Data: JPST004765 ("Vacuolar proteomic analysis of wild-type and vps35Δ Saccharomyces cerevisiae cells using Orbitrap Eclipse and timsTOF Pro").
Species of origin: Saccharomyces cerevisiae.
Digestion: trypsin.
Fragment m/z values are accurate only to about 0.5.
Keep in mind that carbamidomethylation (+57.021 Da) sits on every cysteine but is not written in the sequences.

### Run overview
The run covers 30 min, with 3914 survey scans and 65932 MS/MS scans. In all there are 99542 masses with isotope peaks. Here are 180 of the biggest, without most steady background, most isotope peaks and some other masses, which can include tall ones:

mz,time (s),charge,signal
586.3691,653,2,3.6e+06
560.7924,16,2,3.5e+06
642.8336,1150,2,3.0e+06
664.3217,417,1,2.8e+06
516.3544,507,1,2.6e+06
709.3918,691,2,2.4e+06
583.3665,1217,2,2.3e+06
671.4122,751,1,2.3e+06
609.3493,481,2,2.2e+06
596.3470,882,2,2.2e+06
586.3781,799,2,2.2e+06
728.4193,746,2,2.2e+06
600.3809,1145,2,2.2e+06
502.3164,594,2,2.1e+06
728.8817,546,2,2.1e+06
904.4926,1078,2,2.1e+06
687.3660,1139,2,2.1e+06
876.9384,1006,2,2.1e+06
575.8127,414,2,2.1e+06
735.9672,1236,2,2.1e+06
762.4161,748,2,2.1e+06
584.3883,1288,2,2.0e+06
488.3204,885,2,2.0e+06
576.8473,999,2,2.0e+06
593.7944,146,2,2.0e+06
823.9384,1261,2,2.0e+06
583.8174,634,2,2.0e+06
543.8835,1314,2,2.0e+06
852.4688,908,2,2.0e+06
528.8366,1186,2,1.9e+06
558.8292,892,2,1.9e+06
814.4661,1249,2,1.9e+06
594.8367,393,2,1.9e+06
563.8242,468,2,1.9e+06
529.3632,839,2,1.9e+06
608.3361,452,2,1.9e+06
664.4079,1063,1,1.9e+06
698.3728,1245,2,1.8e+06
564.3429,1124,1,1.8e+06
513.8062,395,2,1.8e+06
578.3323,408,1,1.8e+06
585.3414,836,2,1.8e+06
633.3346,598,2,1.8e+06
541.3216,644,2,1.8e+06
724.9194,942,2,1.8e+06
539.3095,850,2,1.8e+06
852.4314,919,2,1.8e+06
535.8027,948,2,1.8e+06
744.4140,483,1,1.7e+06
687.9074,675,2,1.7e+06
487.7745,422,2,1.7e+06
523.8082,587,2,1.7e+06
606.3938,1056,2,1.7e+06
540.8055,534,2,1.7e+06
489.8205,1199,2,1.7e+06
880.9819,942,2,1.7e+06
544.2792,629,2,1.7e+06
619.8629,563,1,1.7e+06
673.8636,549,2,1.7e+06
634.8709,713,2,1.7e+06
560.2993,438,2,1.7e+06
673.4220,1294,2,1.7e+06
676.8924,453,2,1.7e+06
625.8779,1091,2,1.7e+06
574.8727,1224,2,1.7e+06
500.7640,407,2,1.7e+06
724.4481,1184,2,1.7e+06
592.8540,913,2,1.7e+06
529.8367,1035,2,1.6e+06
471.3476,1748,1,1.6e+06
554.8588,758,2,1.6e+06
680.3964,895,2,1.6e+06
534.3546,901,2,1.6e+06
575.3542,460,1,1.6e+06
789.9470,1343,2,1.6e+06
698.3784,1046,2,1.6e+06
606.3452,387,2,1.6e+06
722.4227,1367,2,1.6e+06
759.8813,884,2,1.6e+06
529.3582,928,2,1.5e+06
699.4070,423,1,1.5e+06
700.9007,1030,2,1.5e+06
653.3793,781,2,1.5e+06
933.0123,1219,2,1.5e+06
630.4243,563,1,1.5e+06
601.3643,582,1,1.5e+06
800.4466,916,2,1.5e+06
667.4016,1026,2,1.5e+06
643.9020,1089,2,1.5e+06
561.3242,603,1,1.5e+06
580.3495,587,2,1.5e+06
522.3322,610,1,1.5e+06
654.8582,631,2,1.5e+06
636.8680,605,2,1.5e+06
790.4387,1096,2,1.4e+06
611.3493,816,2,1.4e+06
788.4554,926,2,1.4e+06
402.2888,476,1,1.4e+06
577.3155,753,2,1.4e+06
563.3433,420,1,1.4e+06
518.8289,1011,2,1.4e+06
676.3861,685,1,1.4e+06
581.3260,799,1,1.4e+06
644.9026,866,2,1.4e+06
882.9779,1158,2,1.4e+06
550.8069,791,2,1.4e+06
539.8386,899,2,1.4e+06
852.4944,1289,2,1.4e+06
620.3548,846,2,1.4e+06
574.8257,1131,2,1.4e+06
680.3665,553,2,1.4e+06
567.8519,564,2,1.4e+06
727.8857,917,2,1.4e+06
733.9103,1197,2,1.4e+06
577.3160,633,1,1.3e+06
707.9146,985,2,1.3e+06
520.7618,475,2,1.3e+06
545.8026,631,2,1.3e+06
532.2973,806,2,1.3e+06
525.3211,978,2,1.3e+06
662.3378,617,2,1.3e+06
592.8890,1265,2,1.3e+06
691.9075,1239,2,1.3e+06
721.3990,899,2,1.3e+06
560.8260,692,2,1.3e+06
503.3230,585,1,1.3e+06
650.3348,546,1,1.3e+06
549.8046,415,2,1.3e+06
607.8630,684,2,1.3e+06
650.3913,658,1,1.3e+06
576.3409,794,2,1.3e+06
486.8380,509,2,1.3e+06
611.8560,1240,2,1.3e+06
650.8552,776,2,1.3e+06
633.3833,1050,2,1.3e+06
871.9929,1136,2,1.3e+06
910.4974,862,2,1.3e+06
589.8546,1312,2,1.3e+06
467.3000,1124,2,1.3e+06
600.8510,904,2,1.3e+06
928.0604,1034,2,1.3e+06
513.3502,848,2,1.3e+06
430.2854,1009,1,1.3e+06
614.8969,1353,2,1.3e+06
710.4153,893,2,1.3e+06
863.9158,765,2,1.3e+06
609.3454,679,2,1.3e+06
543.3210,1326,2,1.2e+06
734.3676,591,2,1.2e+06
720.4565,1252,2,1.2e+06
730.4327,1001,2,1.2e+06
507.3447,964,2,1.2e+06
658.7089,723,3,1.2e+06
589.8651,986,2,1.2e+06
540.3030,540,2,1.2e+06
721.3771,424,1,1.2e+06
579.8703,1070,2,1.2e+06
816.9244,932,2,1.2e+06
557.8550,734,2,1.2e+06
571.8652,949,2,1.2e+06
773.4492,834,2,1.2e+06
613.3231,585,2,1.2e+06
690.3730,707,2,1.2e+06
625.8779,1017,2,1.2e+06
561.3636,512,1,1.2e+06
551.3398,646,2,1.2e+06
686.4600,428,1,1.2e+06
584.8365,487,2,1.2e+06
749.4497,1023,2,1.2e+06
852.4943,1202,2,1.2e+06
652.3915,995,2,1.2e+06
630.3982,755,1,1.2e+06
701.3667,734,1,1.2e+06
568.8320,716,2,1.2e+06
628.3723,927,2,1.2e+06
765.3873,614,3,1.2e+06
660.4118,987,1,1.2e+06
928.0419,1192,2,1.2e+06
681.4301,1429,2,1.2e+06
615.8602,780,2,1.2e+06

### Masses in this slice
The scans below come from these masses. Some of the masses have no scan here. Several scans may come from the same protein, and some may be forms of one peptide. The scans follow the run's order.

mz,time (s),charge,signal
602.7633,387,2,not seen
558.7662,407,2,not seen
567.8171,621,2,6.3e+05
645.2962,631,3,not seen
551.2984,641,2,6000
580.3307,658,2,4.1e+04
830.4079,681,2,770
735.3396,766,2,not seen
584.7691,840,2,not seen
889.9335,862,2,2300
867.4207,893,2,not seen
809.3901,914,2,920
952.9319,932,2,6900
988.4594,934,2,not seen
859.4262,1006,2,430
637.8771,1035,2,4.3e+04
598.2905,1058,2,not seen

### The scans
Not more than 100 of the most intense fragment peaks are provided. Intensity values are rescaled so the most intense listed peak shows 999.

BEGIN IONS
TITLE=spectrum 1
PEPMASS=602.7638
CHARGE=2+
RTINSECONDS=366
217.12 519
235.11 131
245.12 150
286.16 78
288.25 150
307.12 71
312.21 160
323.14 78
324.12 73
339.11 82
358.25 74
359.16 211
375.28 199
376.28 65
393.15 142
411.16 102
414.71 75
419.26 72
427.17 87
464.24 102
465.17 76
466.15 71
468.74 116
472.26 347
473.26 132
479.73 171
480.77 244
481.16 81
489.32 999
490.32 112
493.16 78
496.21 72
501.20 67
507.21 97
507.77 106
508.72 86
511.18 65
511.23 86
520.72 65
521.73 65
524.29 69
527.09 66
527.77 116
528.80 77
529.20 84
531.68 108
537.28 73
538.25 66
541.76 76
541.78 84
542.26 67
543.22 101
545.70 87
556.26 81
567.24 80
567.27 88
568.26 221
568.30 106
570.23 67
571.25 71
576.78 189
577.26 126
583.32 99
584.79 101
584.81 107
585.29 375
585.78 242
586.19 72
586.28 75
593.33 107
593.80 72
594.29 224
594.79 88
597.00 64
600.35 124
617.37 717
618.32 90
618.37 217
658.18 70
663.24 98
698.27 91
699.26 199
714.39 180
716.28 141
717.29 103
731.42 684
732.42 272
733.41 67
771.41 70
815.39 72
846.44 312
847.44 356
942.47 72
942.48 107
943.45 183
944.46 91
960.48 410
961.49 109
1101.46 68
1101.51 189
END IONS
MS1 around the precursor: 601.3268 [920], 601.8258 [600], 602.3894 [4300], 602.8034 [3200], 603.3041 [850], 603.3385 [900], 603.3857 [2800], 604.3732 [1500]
Ion assignments:
| m/z | ion |
|---|---|
| 288.25 | y2 |
| 375.28 | y3 |
| 489.32 | y4 |
| 617.37 | y5 |
| 731.42 | y6 |
| 846.44 | y7 |
| 960.48 | y8 |
| 480.77 | y8 2+ |
| 245.12 | b2 |
| 359.16 | b3 |
| 716.28 | b6 |
| 358.25 | y3-NH3 |
| 600.35 | y5-NH3 |
| 714.39 | y6-NH3 |
| 942.48 | y8-H2O |
| 943.45 | y8-NH3 |
| 570.23 | b5-H2O |
| 571.25 | b5-NH3 |
| 698.27 | b6-H2O |
| 699.26 | b6-NH3 |
| 217.12 | a2 |
| 593.80 | precursor-H2O 2+ |
| 376.28 | y3 iso1 |
| 490.32 | y4 iso1 |
| 618.32 | y5 iso1 |
| 732.42 | y6 iso1 |
| 944.46 | y8-NH3 iso1 |
| 961.49 | y8 iso1 |
Proposed peptide: DENDNQNSLR
ID confidence: near certain, 99%

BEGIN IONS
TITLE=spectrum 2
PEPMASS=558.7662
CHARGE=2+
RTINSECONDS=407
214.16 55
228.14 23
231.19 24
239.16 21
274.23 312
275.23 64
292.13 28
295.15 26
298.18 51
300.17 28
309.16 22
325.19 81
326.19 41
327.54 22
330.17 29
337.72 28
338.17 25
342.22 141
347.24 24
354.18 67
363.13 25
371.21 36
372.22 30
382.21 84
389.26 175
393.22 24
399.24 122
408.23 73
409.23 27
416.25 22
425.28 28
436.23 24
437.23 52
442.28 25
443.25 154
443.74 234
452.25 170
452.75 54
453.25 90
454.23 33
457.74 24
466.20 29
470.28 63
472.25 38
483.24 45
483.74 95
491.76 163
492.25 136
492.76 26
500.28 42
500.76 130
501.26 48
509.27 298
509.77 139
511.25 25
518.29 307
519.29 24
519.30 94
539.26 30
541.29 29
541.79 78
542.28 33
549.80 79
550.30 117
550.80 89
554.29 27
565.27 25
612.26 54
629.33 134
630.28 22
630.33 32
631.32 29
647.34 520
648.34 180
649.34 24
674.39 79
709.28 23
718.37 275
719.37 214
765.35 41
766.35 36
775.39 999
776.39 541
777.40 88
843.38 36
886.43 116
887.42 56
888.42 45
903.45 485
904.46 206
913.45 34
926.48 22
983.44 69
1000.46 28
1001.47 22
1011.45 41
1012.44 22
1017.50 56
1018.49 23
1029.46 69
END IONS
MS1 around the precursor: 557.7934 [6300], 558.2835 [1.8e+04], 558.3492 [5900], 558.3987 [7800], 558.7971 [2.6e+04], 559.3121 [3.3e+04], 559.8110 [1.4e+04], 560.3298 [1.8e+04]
Ion assignments:
| m/z | ion |
|---|---|
| 274.23 | y2 |
| 389.26 | y3 |
| 518.29 | y4 |
| 647.34 | y5 |
| 718.37 | y6 |
| 775.39 | y7 |
| 903.45 | y8 |
| 1017.50 | y9 |
| 509.27 | y9 2+ |
| 214.16 | b2 |
| 342.22 | b3 |
| 399.24 | b4 |
| 470.28 | b5 |
| 843.38 | b8 |
| 501.26 | y4-NH3 |
| 629.33 | y5-H2O |
| 886.43 | y8-NH3 |
| 443.25 | y8-H2O 2+ |
| 1000.46 | y9-NH3 |
| 325.19 | b3-NH3 |
| 382.21 | b4-NH3 |
| 452.25 | b5-H2O or y8 2+ |
| 519.29 | y4 iso1 |
| 648.34 | y5 iso1 |
| 776.39 | y7 iso1 |
| 887.42 | y8-NH3 iso1 |
| 904.46 | y8 iso1 |
| 1001.47 | y9-NH3 iso1 |
| 1018.49 | y9 iso1 |
Proposed peptide: VNQGAEEDVR
ID confidence: near certain, 99%

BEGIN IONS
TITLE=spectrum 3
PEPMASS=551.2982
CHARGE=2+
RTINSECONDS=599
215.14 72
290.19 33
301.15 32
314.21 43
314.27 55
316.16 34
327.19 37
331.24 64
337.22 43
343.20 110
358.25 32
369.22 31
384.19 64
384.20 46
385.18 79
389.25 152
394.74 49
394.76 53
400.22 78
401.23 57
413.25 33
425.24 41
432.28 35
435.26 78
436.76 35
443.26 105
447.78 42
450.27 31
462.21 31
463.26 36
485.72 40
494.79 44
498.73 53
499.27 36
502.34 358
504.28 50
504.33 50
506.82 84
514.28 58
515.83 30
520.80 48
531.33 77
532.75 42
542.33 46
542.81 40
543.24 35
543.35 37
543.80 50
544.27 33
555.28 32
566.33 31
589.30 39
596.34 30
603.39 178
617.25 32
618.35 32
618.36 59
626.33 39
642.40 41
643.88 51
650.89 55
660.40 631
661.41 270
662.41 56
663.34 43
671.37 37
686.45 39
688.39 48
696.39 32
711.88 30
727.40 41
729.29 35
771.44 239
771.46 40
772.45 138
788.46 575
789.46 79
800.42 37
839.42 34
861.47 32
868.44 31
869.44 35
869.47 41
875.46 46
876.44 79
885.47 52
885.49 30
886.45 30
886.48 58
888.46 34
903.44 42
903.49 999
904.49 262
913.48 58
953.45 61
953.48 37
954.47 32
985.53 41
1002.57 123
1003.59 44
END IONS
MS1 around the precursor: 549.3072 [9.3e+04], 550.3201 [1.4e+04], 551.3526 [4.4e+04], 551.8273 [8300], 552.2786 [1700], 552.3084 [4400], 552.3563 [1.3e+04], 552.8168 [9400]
Ion assignments:
| m/z | ion |
|---|---|
| 290.19 | y2 |
| 389.25 | y3 |
| 502.34 | y4 |
| 603.39 | y5 |
| 660.40 | y6 |
| 788.46 | y7 |
| 903.49 | y8 |
| 1002.57 | y9 |
| 314.27 | b3 |
| 499.27 | b5 |
| 642.40 | y6-H2O |
| 771.44 | y7-NH3 |
| 885.47 | y8-H2O |
| 886.48 | y8-NH3 |
| 443.26 | y8-H2O 2+ |
| 985.53 | y9-NH3 |
| 425.24 | b4-NH3 |
| 696.39 | b7-NH3 |
| 661.41 | y6 iso1 |
| 789.46 | y7 iso1 |
| 904.49 | y8 iso1 |
| 1003.59 | y9 iso1 |
Proposed peptide: VVDQGTIVDR
ID confidence: near certain, 99%

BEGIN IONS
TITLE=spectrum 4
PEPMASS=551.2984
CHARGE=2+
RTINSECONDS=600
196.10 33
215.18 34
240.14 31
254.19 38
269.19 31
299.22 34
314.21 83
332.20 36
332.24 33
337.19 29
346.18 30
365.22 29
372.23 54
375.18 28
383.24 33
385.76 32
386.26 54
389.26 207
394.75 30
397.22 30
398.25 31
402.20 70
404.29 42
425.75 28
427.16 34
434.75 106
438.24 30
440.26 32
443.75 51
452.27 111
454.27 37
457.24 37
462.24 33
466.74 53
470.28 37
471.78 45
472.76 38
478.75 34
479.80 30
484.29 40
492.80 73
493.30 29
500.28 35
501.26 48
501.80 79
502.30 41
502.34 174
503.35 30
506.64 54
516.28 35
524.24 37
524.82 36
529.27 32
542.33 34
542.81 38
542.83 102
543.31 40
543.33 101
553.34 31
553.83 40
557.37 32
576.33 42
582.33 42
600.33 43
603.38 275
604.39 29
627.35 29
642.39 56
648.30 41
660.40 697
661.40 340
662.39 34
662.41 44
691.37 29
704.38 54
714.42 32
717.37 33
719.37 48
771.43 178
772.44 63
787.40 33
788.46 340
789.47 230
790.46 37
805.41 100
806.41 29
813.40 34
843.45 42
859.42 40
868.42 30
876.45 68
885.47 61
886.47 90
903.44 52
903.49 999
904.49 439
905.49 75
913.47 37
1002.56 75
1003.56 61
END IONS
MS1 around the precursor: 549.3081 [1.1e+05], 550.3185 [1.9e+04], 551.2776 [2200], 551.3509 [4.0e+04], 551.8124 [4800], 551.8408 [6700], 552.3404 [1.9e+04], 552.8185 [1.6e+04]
Same precursor as scan 3 and at about the same time. Recurring here: that scan's b3, y3, y4, y5, y6, y7, y8 and y9.
Ion assignments:
| m/z | ion |
|---|---|
| 389.26 | y3 |
| 502.34 | y4 |
| 603.38 | y5 |
| 660.40 | y6 |
| 788.46 | y7 |
| 903.49 | y8 |
| 452.27 | y8 2+ |
| 1002.56 | y9 |
| 314.21 | b3 |
| 600.33 | b6 |
| 372.23 | y3-NH3 |
| 484.29 | y4-H2O |
| 642.39 | y6-H2O |
| 771.43 | y7-NH3 |
| 885.47 | y8-H2O |
| 886.47 | y8-NH3 |
| 582.33 | b6-H2O |
| 503.35 | y4 iso1 |
| 604.39 | y5 iso1 |
| 661.40 | y6 iso1 |
| 772.44 | y7-NH3 iso1 |
| 904.49 | y8 iso1 |
Proposed peptide: VVDQGTIVDR
ID confidence: near certain, 99%

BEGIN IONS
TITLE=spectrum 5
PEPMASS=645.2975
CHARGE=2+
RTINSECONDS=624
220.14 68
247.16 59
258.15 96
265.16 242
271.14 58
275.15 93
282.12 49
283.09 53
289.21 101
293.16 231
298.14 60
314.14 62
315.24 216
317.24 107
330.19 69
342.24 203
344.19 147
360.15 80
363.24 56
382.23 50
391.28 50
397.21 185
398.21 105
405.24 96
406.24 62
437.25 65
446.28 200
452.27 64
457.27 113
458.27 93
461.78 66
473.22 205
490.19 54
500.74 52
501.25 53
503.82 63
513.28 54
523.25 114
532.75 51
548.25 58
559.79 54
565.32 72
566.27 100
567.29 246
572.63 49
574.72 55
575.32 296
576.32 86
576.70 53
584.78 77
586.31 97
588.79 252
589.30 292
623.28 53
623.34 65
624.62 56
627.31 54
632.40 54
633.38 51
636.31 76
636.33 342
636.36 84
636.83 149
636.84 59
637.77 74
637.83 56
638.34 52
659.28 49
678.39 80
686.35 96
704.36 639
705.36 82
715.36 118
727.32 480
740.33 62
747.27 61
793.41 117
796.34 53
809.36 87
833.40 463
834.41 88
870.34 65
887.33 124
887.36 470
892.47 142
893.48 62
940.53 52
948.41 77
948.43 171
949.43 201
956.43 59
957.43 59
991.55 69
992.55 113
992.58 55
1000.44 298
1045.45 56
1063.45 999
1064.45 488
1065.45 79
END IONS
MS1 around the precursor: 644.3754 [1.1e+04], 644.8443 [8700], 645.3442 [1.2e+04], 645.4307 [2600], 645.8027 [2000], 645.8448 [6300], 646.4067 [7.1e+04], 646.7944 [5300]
Ion assignments:
| m/z | ion |
|---|---|
| 317.24 | y3 |
| 446.28 | y4 |
| 575.32 | y5 |
| 704.36 | y6 |
| 833.40 | y7 |
| 948.43 | y8 |
| 1063.45 | y9 |
| 588.79 | y10 2+ |
| 342.24 | b3 |
| 457.27 | b4 |
| 586.31 | b5 |
| 715.36 | b6 |
| 686.35 | y6-H2O |
| 1045.45 | y9-H2O |
| 314.14 | a3 |
| 636.33 | precursor-H2O 2+ |
| 576.32 | y5 iso1 |
| 705.36 | y6 iso1 |
| 834.41 | y7 iso1 |
| 1064.45 | y9 iso1 |
Proposed peptide: LLDDEEEEAAR
ID confidence: near certain, 99%

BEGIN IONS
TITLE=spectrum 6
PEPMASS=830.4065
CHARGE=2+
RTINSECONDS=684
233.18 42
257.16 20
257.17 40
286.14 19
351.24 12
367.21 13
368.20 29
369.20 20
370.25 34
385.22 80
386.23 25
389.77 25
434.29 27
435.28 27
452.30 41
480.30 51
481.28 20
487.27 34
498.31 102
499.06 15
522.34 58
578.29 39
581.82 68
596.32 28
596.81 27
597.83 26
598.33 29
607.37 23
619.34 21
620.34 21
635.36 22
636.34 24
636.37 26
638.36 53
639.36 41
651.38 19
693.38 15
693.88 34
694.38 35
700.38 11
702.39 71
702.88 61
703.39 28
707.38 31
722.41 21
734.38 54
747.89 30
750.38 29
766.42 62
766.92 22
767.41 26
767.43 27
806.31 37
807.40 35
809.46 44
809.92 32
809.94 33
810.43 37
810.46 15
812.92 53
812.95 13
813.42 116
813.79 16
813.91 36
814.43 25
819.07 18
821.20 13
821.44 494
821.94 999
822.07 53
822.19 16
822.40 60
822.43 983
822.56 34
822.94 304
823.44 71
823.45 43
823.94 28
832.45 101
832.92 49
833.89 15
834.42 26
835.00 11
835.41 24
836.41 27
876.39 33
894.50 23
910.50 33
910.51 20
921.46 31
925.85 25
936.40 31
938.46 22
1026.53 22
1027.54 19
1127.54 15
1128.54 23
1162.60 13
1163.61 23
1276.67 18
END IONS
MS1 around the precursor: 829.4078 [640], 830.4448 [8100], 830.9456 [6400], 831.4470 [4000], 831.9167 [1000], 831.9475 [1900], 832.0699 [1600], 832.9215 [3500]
Ion assignments:
| m/z | ion |
|---|---|
| 522.34 | y4 |
| 651.38 | y5 |
| 809.46 | y7 |
| 257.17 | b2 |
| 385.22 | b3 |
| 498.31 | b4 |
| 635.36 | b5 |
| 750.38 | b6 |
| 938.46 | b8 |
| 434.29 | y3-NH3 |
| 368.20 | b3-NH3 |
| 480.30 | b4-H2O |
| 834.42 | b7-NH3 |
| 921.46 | b8-NH3 |
| 607.37 | a5 |
| 821.44 | precursor-H2O 2+ |
| 386.23 | b3 iso1 |
Proposed peptide: QQQLHDTSAEAYLR
ID confidence: near certain, 99%

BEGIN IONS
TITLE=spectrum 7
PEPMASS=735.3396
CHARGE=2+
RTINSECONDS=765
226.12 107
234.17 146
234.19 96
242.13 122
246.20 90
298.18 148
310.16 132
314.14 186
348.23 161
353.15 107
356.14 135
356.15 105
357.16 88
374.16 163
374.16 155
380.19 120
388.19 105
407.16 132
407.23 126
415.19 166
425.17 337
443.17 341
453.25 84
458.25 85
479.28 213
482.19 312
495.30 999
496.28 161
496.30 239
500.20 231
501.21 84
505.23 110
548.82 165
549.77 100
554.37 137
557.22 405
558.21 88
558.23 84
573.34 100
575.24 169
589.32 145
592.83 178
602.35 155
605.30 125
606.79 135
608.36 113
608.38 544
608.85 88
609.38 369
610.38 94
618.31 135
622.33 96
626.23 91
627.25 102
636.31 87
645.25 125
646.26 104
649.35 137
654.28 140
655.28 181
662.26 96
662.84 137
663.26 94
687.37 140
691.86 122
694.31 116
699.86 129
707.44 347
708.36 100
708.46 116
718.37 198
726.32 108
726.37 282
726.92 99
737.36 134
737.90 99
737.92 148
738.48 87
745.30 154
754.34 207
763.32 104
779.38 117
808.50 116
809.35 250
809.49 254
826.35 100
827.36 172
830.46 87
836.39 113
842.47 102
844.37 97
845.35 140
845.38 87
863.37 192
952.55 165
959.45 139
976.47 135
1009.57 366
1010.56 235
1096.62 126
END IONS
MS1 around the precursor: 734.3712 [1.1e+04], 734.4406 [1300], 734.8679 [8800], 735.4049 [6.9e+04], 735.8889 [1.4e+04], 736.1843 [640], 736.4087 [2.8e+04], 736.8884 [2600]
Ion assignments:
| m/z | ion |
|---|---|
| 234.17 | y2 |
| 348.23 | y3 |
| 495.30 | y4 |
| 608.38 | y5 |
| 707.44 | y6 |
| 808.50 | y7 |
| 952.55 | y9 |
| 1009.57 | y10 |
| 1096.62 | y11 |
| 374.16 | b3 |
| 575.24 | b6 |
| 662.26 | b7 |
| 763.32 | b8 |
| 356.14 | b3-H2O |
| 443.17 | b4-H2O |
| 500.20 | b5-H2O |
| 557.22 | b6-H2O |
| 745.30 | b8-H2O |
| 844.37 | b9-H2O |
| 726.37 | precursor-H2O 2+ |
| 496.28 | y4 iso1 |
| 501.21 | b5-H2O iso1 |
| 558.21 | b6-H2O iso1 |
| 708.36 | y6 iso1 |
| 1010.56 | y10 iso1 |
Proposed peptide: EEDSGGSTVIFNSK
ID confidence: near certain, 99%

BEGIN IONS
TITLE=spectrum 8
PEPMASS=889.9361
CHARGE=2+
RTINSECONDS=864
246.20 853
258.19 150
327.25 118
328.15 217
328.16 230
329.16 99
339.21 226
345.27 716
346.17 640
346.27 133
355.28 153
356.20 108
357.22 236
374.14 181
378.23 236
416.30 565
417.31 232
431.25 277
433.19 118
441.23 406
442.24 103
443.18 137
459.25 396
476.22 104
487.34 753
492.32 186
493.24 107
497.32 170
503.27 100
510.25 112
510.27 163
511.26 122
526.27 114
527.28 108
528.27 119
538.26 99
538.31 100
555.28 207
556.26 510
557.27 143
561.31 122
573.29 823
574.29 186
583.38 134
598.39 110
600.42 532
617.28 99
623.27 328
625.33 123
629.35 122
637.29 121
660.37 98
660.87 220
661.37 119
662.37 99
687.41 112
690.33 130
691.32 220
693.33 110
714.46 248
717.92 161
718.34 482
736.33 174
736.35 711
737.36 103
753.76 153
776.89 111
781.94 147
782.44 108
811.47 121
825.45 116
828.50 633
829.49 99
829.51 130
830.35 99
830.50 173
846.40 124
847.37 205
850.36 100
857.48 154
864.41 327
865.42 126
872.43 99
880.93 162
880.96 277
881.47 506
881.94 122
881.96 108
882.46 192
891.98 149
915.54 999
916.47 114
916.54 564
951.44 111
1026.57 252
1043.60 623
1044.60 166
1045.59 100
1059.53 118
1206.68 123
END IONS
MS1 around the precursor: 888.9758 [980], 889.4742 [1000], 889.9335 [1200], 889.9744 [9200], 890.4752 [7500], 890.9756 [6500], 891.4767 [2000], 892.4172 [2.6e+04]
Ion assignments:
| m/z | ion |
|---|---|
| 246.20 | y2 |
| 345.27 | y3 |
| 416.30 | y4 |
| 487.34 | y5 |
| 600.42 | y6 |
| 714.46 | y7 |
| 828.50 | y8 |
| 915.54 | y9 |
| 1043.60 | y10 |
| 1206.68 | y11 |
| 660.87 | y12 2+ |
| 781.94 | y14 2+ |
| 825.45 | y15 2+ |
| 459.25 | b4 |
| 573.29 | b5 |
| 736.35 | b6 |
| 864.41 | b7 |
| 951.44 | b8 |
| 327.25 | y3-H2O |
| 583.38 | y6-NH3 |
| 811.47 | y8-NH3 |
| 1026.57 | y10-NH3 |
| 328.16 | b3-H2O |
| 441.23 | b4-H2O |
| 555.28 | b5-H2O |
| 556.26 | b5-NH3 |
| 718.34 | b6-H2O |
| 846.40 | b7-H2O |
| 847.37 | b7-NH3 |
| 431.25 | a4 |
| 880.96 | precursor-H2O 2+ |
| 442.24 | b4-H2O iso1 |
| 557.27 | b5-NH3 iso1 |
| 574.29 | b5 iso1 |
| 737.36 | b6 iso1 |
| 829.49 | y8 iso1 |
| 865.42 | b7 iso1 |
| 916.47 | y9 iso1 |
| 1044.60 | y10 iso1 |
Proposed peptide: ESELNYQSNNLAAVAR
ID confidence: near certain, 99%

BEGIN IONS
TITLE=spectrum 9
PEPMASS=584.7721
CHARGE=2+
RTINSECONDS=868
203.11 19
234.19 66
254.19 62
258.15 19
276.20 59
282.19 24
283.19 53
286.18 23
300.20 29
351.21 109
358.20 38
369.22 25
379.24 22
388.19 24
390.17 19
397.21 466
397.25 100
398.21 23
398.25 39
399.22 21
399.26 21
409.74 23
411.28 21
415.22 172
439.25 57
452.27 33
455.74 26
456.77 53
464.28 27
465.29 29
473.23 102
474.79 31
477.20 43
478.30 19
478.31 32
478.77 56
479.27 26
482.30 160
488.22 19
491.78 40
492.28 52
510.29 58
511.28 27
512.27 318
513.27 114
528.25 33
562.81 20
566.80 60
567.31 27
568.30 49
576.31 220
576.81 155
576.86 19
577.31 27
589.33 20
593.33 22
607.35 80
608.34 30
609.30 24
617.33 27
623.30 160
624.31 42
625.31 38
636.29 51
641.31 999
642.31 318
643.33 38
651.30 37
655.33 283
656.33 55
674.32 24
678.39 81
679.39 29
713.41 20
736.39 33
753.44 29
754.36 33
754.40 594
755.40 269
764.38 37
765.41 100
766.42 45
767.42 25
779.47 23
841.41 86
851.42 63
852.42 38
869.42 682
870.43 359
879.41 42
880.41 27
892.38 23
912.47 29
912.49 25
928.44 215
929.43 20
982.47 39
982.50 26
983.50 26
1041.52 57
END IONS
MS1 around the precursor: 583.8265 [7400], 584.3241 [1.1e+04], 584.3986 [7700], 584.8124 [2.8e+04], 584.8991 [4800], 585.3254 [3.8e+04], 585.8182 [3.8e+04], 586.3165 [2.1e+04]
Ion assignments:
| m/z | ion |
|---|---|
| 234.19 | y2 |
| 397.21 | y3 |
| 512.27 | y4 |
| 641.31 | y5 |
| 754.40 | y6 |
| 869.42 | y7 |
| 982.47 | y8 |
| 300.20 | b3 |
| 415.22 | b4 |
| 528.25 | b5 |
| 379.24 | y3-H2O |
| 623.30 | y5-H2O |
| 736.39 | y6-H2O |
| 851.42 | y7-H2O |
| 282.19 | b3-H2O |
| 510.29 | b5-H2O |
| 513.27 | y4 iso1 |
| 642.31 | y5 iso1 |
| 755.40 | y6 iso1 |
| 870.43 | y7 iso1 |
Proposed peptide: EGLDIEDYSK
ID confidence: near certain, 99%

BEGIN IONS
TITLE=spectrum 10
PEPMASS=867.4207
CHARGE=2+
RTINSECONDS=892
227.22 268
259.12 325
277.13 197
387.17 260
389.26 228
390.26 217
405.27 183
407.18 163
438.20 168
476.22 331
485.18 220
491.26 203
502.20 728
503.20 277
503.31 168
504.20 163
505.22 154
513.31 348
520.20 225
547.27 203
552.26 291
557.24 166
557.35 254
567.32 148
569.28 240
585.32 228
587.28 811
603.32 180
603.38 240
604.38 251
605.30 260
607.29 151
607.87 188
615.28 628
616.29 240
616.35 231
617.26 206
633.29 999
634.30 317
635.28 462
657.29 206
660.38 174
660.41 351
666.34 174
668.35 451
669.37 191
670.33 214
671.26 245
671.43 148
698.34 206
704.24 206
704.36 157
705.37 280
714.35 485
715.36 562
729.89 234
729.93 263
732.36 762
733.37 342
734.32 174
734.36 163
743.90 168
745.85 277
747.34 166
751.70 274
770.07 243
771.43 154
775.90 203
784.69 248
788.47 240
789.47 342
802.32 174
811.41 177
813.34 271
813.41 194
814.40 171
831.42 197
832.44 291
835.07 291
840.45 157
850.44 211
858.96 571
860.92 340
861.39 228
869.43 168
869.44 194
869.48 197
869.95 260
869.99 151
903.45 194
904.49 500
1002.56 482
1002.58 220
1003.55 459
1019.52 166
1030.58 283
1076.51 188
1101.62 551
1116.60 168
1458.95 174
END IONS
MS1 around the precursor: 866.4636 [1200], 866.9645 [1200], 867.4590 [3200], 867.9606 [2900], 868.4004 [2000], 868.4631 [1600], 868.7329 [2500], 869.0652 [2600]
Compared with scan 4, this peptide measures about 632.24 Da heavier. Shared peaks include that scan's y3, y5, y6, y7, y8 and y9.
Ion assignments:
| m/z | ion |
|---|---|
| 389.26 | y3 |
| 603.38 | y5 |
| 660.41 | y6 |
| 788.47 | y7 |
| 903.45 | y8 |
| 1002.56 | y9 |
| 1101.62 | y10 |
| 607.87 | y11 2+ |
| 277.13 | b2 |
| 405.27 | b3 |
| 520.20 | b4 |
| 633.29 | b5 |
| 732.36 | b6 |
| 831.42 | b7 |
| 585.32 | y5-H2O |
| 771.43 | y7-NH3 |
| 259.12 | b2-H2O |
| 387.17 | b3-H2O |
| 615.28 | b5-H2O |
| 714.35 | b6-H2O |
| 715.36 | b6-NH3 |
| 813.34 | b7-H2O |
| 605.30 | a5 |
| 704.36 | a6 |
| 502.20 | b4-H2O or y4 |
| 634.30 | b5 iso1 |
| 733.37 | b6 iso1 |
Proposed peptide: EM[Oxidation]QDLVVDQGTIVDR
ID confidence: near certain, 99%

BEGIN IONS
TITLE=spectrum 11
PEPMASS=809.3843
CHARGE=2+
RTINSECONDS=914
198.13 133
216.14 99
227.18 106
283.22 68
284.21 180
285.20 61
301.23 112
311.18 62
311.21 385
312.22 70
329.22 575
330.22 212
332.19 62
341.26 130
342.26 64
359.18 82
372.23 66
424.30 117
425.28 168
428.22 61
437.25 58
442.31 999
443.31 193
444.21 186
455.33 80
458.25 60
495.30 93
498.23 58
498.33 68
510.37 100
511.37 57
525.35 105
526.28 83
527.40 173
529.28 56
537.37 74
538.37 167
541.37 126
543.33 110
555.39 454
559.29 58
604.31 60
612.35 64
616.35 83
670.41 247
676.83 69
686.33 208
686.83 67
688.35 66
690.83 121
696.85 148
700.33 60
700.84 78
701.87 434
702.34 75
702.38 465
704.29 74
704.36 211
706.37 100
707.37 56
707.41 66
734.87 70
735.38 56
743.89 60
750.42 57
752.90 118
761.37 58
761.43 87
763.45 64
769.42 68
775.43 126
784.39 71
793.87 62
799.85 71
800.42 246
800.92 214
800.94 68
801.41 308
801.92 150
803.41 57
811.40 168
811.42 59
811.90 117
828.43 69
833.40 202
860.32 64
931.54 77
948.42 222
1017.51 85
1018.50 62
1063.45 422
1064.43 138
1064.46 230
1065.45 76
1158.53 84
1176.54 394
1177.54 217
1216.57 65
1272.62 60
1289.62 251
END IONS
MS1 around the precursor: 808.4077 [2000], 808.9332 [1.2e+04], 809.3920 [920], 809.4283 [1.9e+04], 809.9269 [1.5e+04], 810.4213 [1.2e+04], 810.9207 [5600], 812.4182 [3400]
Compared with scan 5, the neutral mass is about 328.17 Da heavier. Shared peaks include scan 5's y6, y7, y8 and y9. Moved by the same mass: scan 5's b3 to 670.41 (b6 here).
Ion assignments:
| m/z | ion |
|---|---|
| 704.36 | y6 |
| 833.40 | y7 |
| 948.42 | y8 |
| 1063.45 | y9 |
| 1176.54 | y10 |
| 1289.62 | y11 |
| 701.87 | y12 2+ |
| 216.14 | b2 |
| 329.22 | b3 |
| 442.31 | b4 |
| 555.39 | b5 |
| 670.41 | b6 |
| 428.22 | y4-H2O |
| 686.33 | y6-H2O |
| 1158.53 | y10-H2O |
| 1272.62 | y11-NH3 |
| 198.13 | b2-H2O |
| 311.21 | b3-H2O |
| 424.30 | b4-H2O |
| 425.28 | b4-NH3 |
| 537.37 | b5-H2O |
| 538.37 | b5-NH3 |
| 301.23 | a3 |
| 527.40 | a5 |
| 800.42 | precursor-H2O 2+ |
| 443.31 | b4 iso1 |
| 1064.43 | y9 iso1 |
| 1177.54 | y10 iso1 |
Proposed peptide: NTLLLDDEEEEAAR
ID confidence: near certain, 99%

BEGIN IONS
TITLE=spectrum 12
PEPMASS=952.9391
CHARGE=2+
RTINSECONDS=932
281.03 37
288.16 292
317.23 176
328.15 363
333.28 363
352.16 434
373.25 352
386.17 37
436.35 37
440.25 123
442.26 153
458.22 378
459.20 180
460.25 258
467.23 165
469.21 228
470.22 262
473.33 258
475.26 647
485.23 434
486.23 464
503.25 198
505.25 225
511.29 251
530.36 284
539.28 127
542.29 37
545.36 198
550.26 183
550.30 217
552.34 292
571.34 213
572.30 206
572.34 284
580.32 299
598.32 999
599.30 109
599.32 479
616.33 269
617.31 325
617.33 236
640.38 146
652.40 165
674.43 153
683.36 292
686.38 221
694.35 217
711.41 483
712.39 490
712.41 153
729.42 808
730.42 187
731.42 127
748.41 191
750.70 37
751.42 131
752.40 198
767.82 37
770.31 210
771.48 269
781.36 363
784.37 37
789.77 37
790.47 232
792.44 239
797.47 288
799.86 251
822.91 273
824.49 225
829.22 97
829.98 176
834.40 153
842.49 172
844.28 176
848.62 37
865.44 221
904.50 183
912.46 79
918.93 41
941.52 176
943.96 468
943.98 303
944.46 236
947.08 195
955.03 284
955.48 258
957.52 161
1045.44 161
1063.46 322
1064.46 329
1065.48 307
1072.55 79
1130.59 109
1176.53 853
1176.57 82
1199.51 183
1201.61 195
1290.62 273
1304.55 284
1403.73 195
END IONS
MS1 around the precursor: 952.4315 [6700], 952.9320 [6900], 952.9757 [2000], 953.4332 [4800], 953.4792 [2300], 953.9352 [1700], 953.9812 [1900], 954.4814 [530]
Relative to scan 11, the neutral mass is about 287.11 Da heavier. Recurring here: that scan's y9 and y10. Shifted by that mass: scan 11's b2 to 503.25 (b5 here), b3 to 616.33 (b6 here), b4 to 729.42 (b7 here), b5 to 842.49 (b8 here), b6 to 957.52 (b9 here).
Ion assignments:
| m/z | ion |
|---|---|
| 317.23 | y3 |
| 1063.46 | y9 |
| 1176.53 | y10 |
| 752.40 | y13 2+ |
| 288.16 | b3 |
| 503.25 | b5 |
| 616.33 | b6 |
| 729.42 | b7 |
| 842.49 | b8 |
| 957.52 | b9 |
| 1072.55 | b10 |
| 1201.61 | b11 |
| 686.38 | y6-H2O |
| 1045.44 | y9-H2O |
| 485.23 | b5-H2O |
| 486.23 | b5-NH3 |
| 598.32 | b6-H2O |
| 711.41 | b7-H2O |
| 712.39 | b7-NH3 |
| 824.49 | b8-H2O |
| 943.96 | precursor-H2O 2+ |
| 730.42 | b7 iso1 |
Proposed peptide: SAENTLLLDDEEEEAAR
ID confidence: near certain, 99%

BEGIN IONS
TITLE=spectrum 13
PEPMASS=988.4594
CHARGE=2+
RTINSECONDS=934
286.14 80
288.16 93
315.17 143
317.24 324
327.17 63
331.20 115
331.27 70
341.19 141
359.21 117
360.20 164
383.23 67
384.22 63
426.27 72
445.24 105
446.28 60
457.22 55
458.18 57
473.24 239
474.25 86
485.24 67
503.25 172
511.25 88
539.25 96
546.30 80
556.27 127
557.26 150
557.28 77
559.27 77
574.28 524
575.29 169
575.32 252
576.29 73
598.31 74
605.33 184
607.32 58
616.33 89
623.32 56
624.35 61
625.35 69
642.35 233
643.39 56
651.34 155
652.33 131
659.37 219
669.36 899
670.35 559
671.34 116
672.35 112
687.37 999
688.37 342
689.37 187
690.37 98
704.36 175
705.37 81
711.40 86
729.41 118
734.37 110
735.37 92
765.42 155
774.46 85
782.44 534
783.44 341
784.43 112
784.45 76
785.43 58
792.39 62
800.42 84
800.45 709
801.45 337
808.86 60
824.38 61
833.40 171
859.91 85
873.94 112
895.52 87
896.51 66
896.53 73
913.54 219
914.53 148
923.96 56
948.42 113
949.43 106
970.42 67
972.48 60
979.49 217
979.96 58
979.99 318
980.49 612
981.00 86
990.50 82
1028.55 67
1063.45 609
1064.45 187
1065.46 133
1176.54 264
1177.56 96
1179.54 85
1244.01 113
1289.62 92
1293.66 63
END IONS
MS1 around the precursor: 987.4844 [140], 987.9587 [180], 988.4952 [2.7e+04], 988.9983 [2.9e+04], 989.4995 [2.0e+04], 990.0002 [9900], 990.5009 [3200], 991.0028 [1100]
Compared with scan 12, this peptide measures about 71.04 Da heavier. Shared peaks include scan 12's y3, y9 and y10. Shifted by that mass: that scan's b3 to 359.21 (b4 here), b5 to 574.28 (b6 here), b6 to 687.37 (b7 here), b7 to 800.45 (b8 here), b8 to 913.54 (b9 here).
Ion assignments:
| m/z | ion |
|---|---|
| 317.24 | y3 |
| 446.28 | y4 |
| 575.32 | y5 |
| 704.36 | y6 |
| 833.40 | y7 |
| 948.42 | y8 |
| 1063.45 | y9 |
| 1176.54 | y10 |
| 1289.62 | y11 |
| 873.94 | y15 2+ |
| 359.21 | b4 |
| 473.24 | b5 |
| 574.28 | b6 |
| 687.37 | b7 |
| 800.45 | b8 |
| 913.54 | b9 |
| 1028.55 | b10 |
| 341.19 | b4-H2O |
| 556.27 | b6-H2O |
| 669.36 | b7-H2O |
| 782.44 | b8-H2O |
| 895.52 | b9-H2O |
| 331.20 | a4 |
| 445.24 | a5 |
| 546.30 | a6 |
| 659.37 | a7 |
| 557.26 | b6-NH3 or y5-H2O |
| 979.49 | precursor-H2O 2+ |
| 474.25 | b5 iso1 |
| 576.29 | y5 iso1 |
| 688.37 | b7 iso1 |
| 705.37 | y6 iso1 |
| 783.44 | b8-H2O iso1 |
| 801.45 | b8 iso1 |
| 914.53 | b9 iso1 |
| 1064.45 | y9 iso1 |
| 1177.56 | y10 iso1 |
Proposed peptide: ASAENTLLLDDEEEEAAR
ID confidence: near certain, 99%

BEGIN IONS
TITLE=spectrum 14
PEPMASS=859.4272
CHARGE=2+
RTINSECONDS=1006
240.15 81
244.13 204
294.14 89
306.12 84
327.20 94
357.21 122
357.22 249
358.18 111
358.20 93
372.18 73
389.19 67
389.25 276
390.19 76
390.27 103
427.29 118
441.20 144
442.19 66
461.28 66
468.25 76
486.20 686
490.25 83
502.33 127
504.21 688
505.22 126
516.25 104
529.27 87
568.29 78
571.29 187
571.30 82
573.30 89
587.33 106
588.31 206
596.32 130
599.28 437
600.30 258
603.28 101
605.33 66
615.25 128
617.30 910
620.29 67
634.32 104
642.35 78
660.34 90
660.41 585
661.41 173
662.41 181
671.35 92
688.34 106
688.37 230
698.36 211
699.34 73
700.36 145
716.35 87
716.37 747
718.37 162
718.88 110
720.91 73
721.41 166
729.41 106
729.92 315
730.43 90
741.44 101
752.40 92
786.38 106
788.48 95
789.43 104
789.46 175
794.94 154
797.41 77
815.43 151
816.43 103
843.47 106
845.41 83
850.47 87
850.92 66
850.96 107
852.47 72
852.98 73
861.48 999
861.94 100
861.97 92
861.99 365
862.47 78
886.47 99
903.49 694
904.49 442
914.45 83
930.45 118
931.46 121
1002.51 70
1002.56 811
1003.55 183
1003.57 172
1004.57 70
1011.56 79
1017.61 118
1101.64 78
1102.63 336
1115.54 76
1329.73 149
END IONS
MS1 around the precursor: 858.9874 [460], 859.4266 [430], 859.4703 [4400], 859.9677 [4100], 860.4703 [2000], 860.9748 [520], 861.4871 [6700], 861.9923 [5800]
Compared with scan 10, this peptide measures about 15.99 Da lighter. The peaks in common include scan 10's y5, y6, y7, y8, y9 and y10. Moved by the same mass: scan 10's b4 to 504.21, b5 to 617.30, b6 to 716.37, b7 to 815.43.
Ion assignments:
| m/z | ion |
|---|---|
| 502.33 | y4 |
| 603.28 | y5 |
| 660.41 | y6 |
| 788.48 | y7 |
| 903.49 | y8 |
| 1002.56 | y9 |
| 1101.64 | y10 |
| 1329.73 | y12 |
| 729.41 | y13 2+ |
| 794.94 | y14 2+ |
| 504.21 | b4 |
| 617.30 | b5 |
| 716.37 | b6 |
| 815.43 | b7 |
| 930.45 | b8 |
| 1115.54 | b10 |
| 642.35 | y6-H2O |
| 886.47 | y8-NH3 |
| 486.20 | b4-H2O |
| 599.28 | b5-H2O |
| 698.36 | b6-H2O |
| 797.41 | b7-H2O |
| 688.37 | a6 |
| 389.25 | y3 or b3 |
| 850.47 | precursor-H2O 2+ |
| 505.22 | b4 iso1 |
| 661.41 | y6 iso1 |
| 816.43 | b7 iso1 |
| 904.49 | y8 iso1 |
| 1003.55 | y9 iso1 |
Proposed peptide: EMQDLVVDQGTIVDR
ID confidence: near certain, 99%

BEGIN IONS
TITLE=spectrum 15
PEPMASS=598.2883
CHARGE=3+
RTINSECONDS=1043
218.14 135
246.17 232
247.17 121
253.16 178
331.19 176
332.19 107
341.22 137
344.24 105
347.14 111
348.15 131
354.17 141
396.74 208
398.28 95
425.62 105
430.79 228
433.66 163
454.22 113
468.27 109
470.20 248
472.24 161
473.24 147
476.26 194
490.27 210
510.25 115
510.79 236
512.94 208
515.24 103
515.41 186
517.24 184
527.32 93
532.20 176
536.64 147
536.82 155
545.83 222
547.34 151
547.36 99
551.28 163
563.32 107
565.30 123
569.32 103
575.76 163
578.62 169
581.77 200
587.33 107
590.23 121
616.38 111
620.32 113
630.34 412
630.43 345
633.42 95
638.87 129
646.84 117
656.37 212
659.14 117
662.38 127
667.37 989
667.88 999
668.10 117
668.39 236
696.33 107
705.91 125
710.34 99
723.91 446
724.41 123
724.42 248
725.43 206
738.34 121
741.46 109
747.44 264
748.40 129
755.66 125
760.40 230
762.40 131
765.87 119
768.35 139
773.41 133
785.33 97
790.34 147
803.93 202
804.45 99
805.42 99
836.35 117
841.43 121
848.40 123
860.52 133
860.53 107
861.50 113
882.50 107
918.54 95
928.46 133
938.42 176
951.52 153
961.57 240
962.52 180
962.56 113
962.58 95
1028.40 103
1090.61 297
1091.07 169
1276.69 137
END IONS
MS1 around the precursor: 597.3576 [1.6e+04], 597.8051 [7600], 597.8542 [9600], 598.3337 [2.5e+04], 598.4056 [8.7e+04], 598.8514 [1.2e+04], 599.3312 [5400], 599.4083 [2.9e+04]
Ion assignments:
| m/z | ion |
|---|---|
| 515.41 | y4 |
| 630.34 | y5 |
| 860.52 | y7 |
| 430.79 | y7 2+ |
| 961.57 | y8 |
| 1090.61 | y9 |
| 545.83 | y9 2+ |
| 1276.69 | y10 |
| 638.87 | y10 2+ |
| 667.37 | y11 2+ |
| 723.91 | y12 2+ |
| 803.93 | y13 2+ |
| 347.14 | b3 |
| 517.24 | b5 |
| 398.28 | y3-H2O |
| 741.46 | y6-H2O |
| 962.52 | y8 iso1 |
Proposed peptide: DACIGWETTEDVLRK
ID confidence: near certain, 99%

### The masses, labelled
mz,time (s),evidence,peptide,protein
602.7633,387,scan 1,DENDNQNSLR,RCY1
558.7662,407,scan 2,VNQGAEEDVR,ARO4
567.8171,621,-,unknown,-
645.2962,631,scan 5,LLDDEEEEAAR,TLG2
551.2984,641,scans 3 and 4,VVDQGTIVDR,TLG2
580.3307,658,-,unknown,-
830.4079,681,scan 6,QQQLHDTSAEAYLR,TLG2
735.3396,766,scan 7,EEDSGGSTVIFNSK,RCY1
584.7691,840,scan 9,EGLDIEDYSK,TLG2
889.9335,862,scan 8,ESELNYQSNNLAAVAR,RCY1
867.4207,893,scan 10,EM[Oxidation]QDLVVDQGTIVDR,TLG2
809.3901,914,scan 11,NTLLLDDEEEEAAR,TLG2
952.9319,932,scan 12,SAENTLLLDDEEEEAAR,TLG2
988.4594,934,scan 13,ASAENTLLLDDEEEEAAR,TLG2
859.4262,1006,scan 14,EMQDLVVDQGTIVDR,TLG2
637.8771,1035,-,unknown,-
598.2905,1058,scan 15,DACIGWETTEDVLRK,ARO4

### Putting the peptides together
- Scans 1, 7 and 8: 3 peptides of Recyclin-1 (RCY1, P39531). These scans cover residues 70-79, 172-187 and 232-245 of its 840 residues.
- Scans 2 and 15: 2 peptides of Phospho-2-dehydro-3-deoxyheptonate aldolase, tyrosine-inhibited (ARO4, P32449). These scans cover residues 15-24 and 342-356 of its 370 residues.
- Scans 3, 4, 5, 6, 9, 10, 11, 12, 13 and 14: 8 peptides of t-SNARE affecting a late Golgi compartment protein 2 (TLG2, Q08144). These scans cover residues 199-216, 220-229, 235-248 and 270-284 of its 397 residues.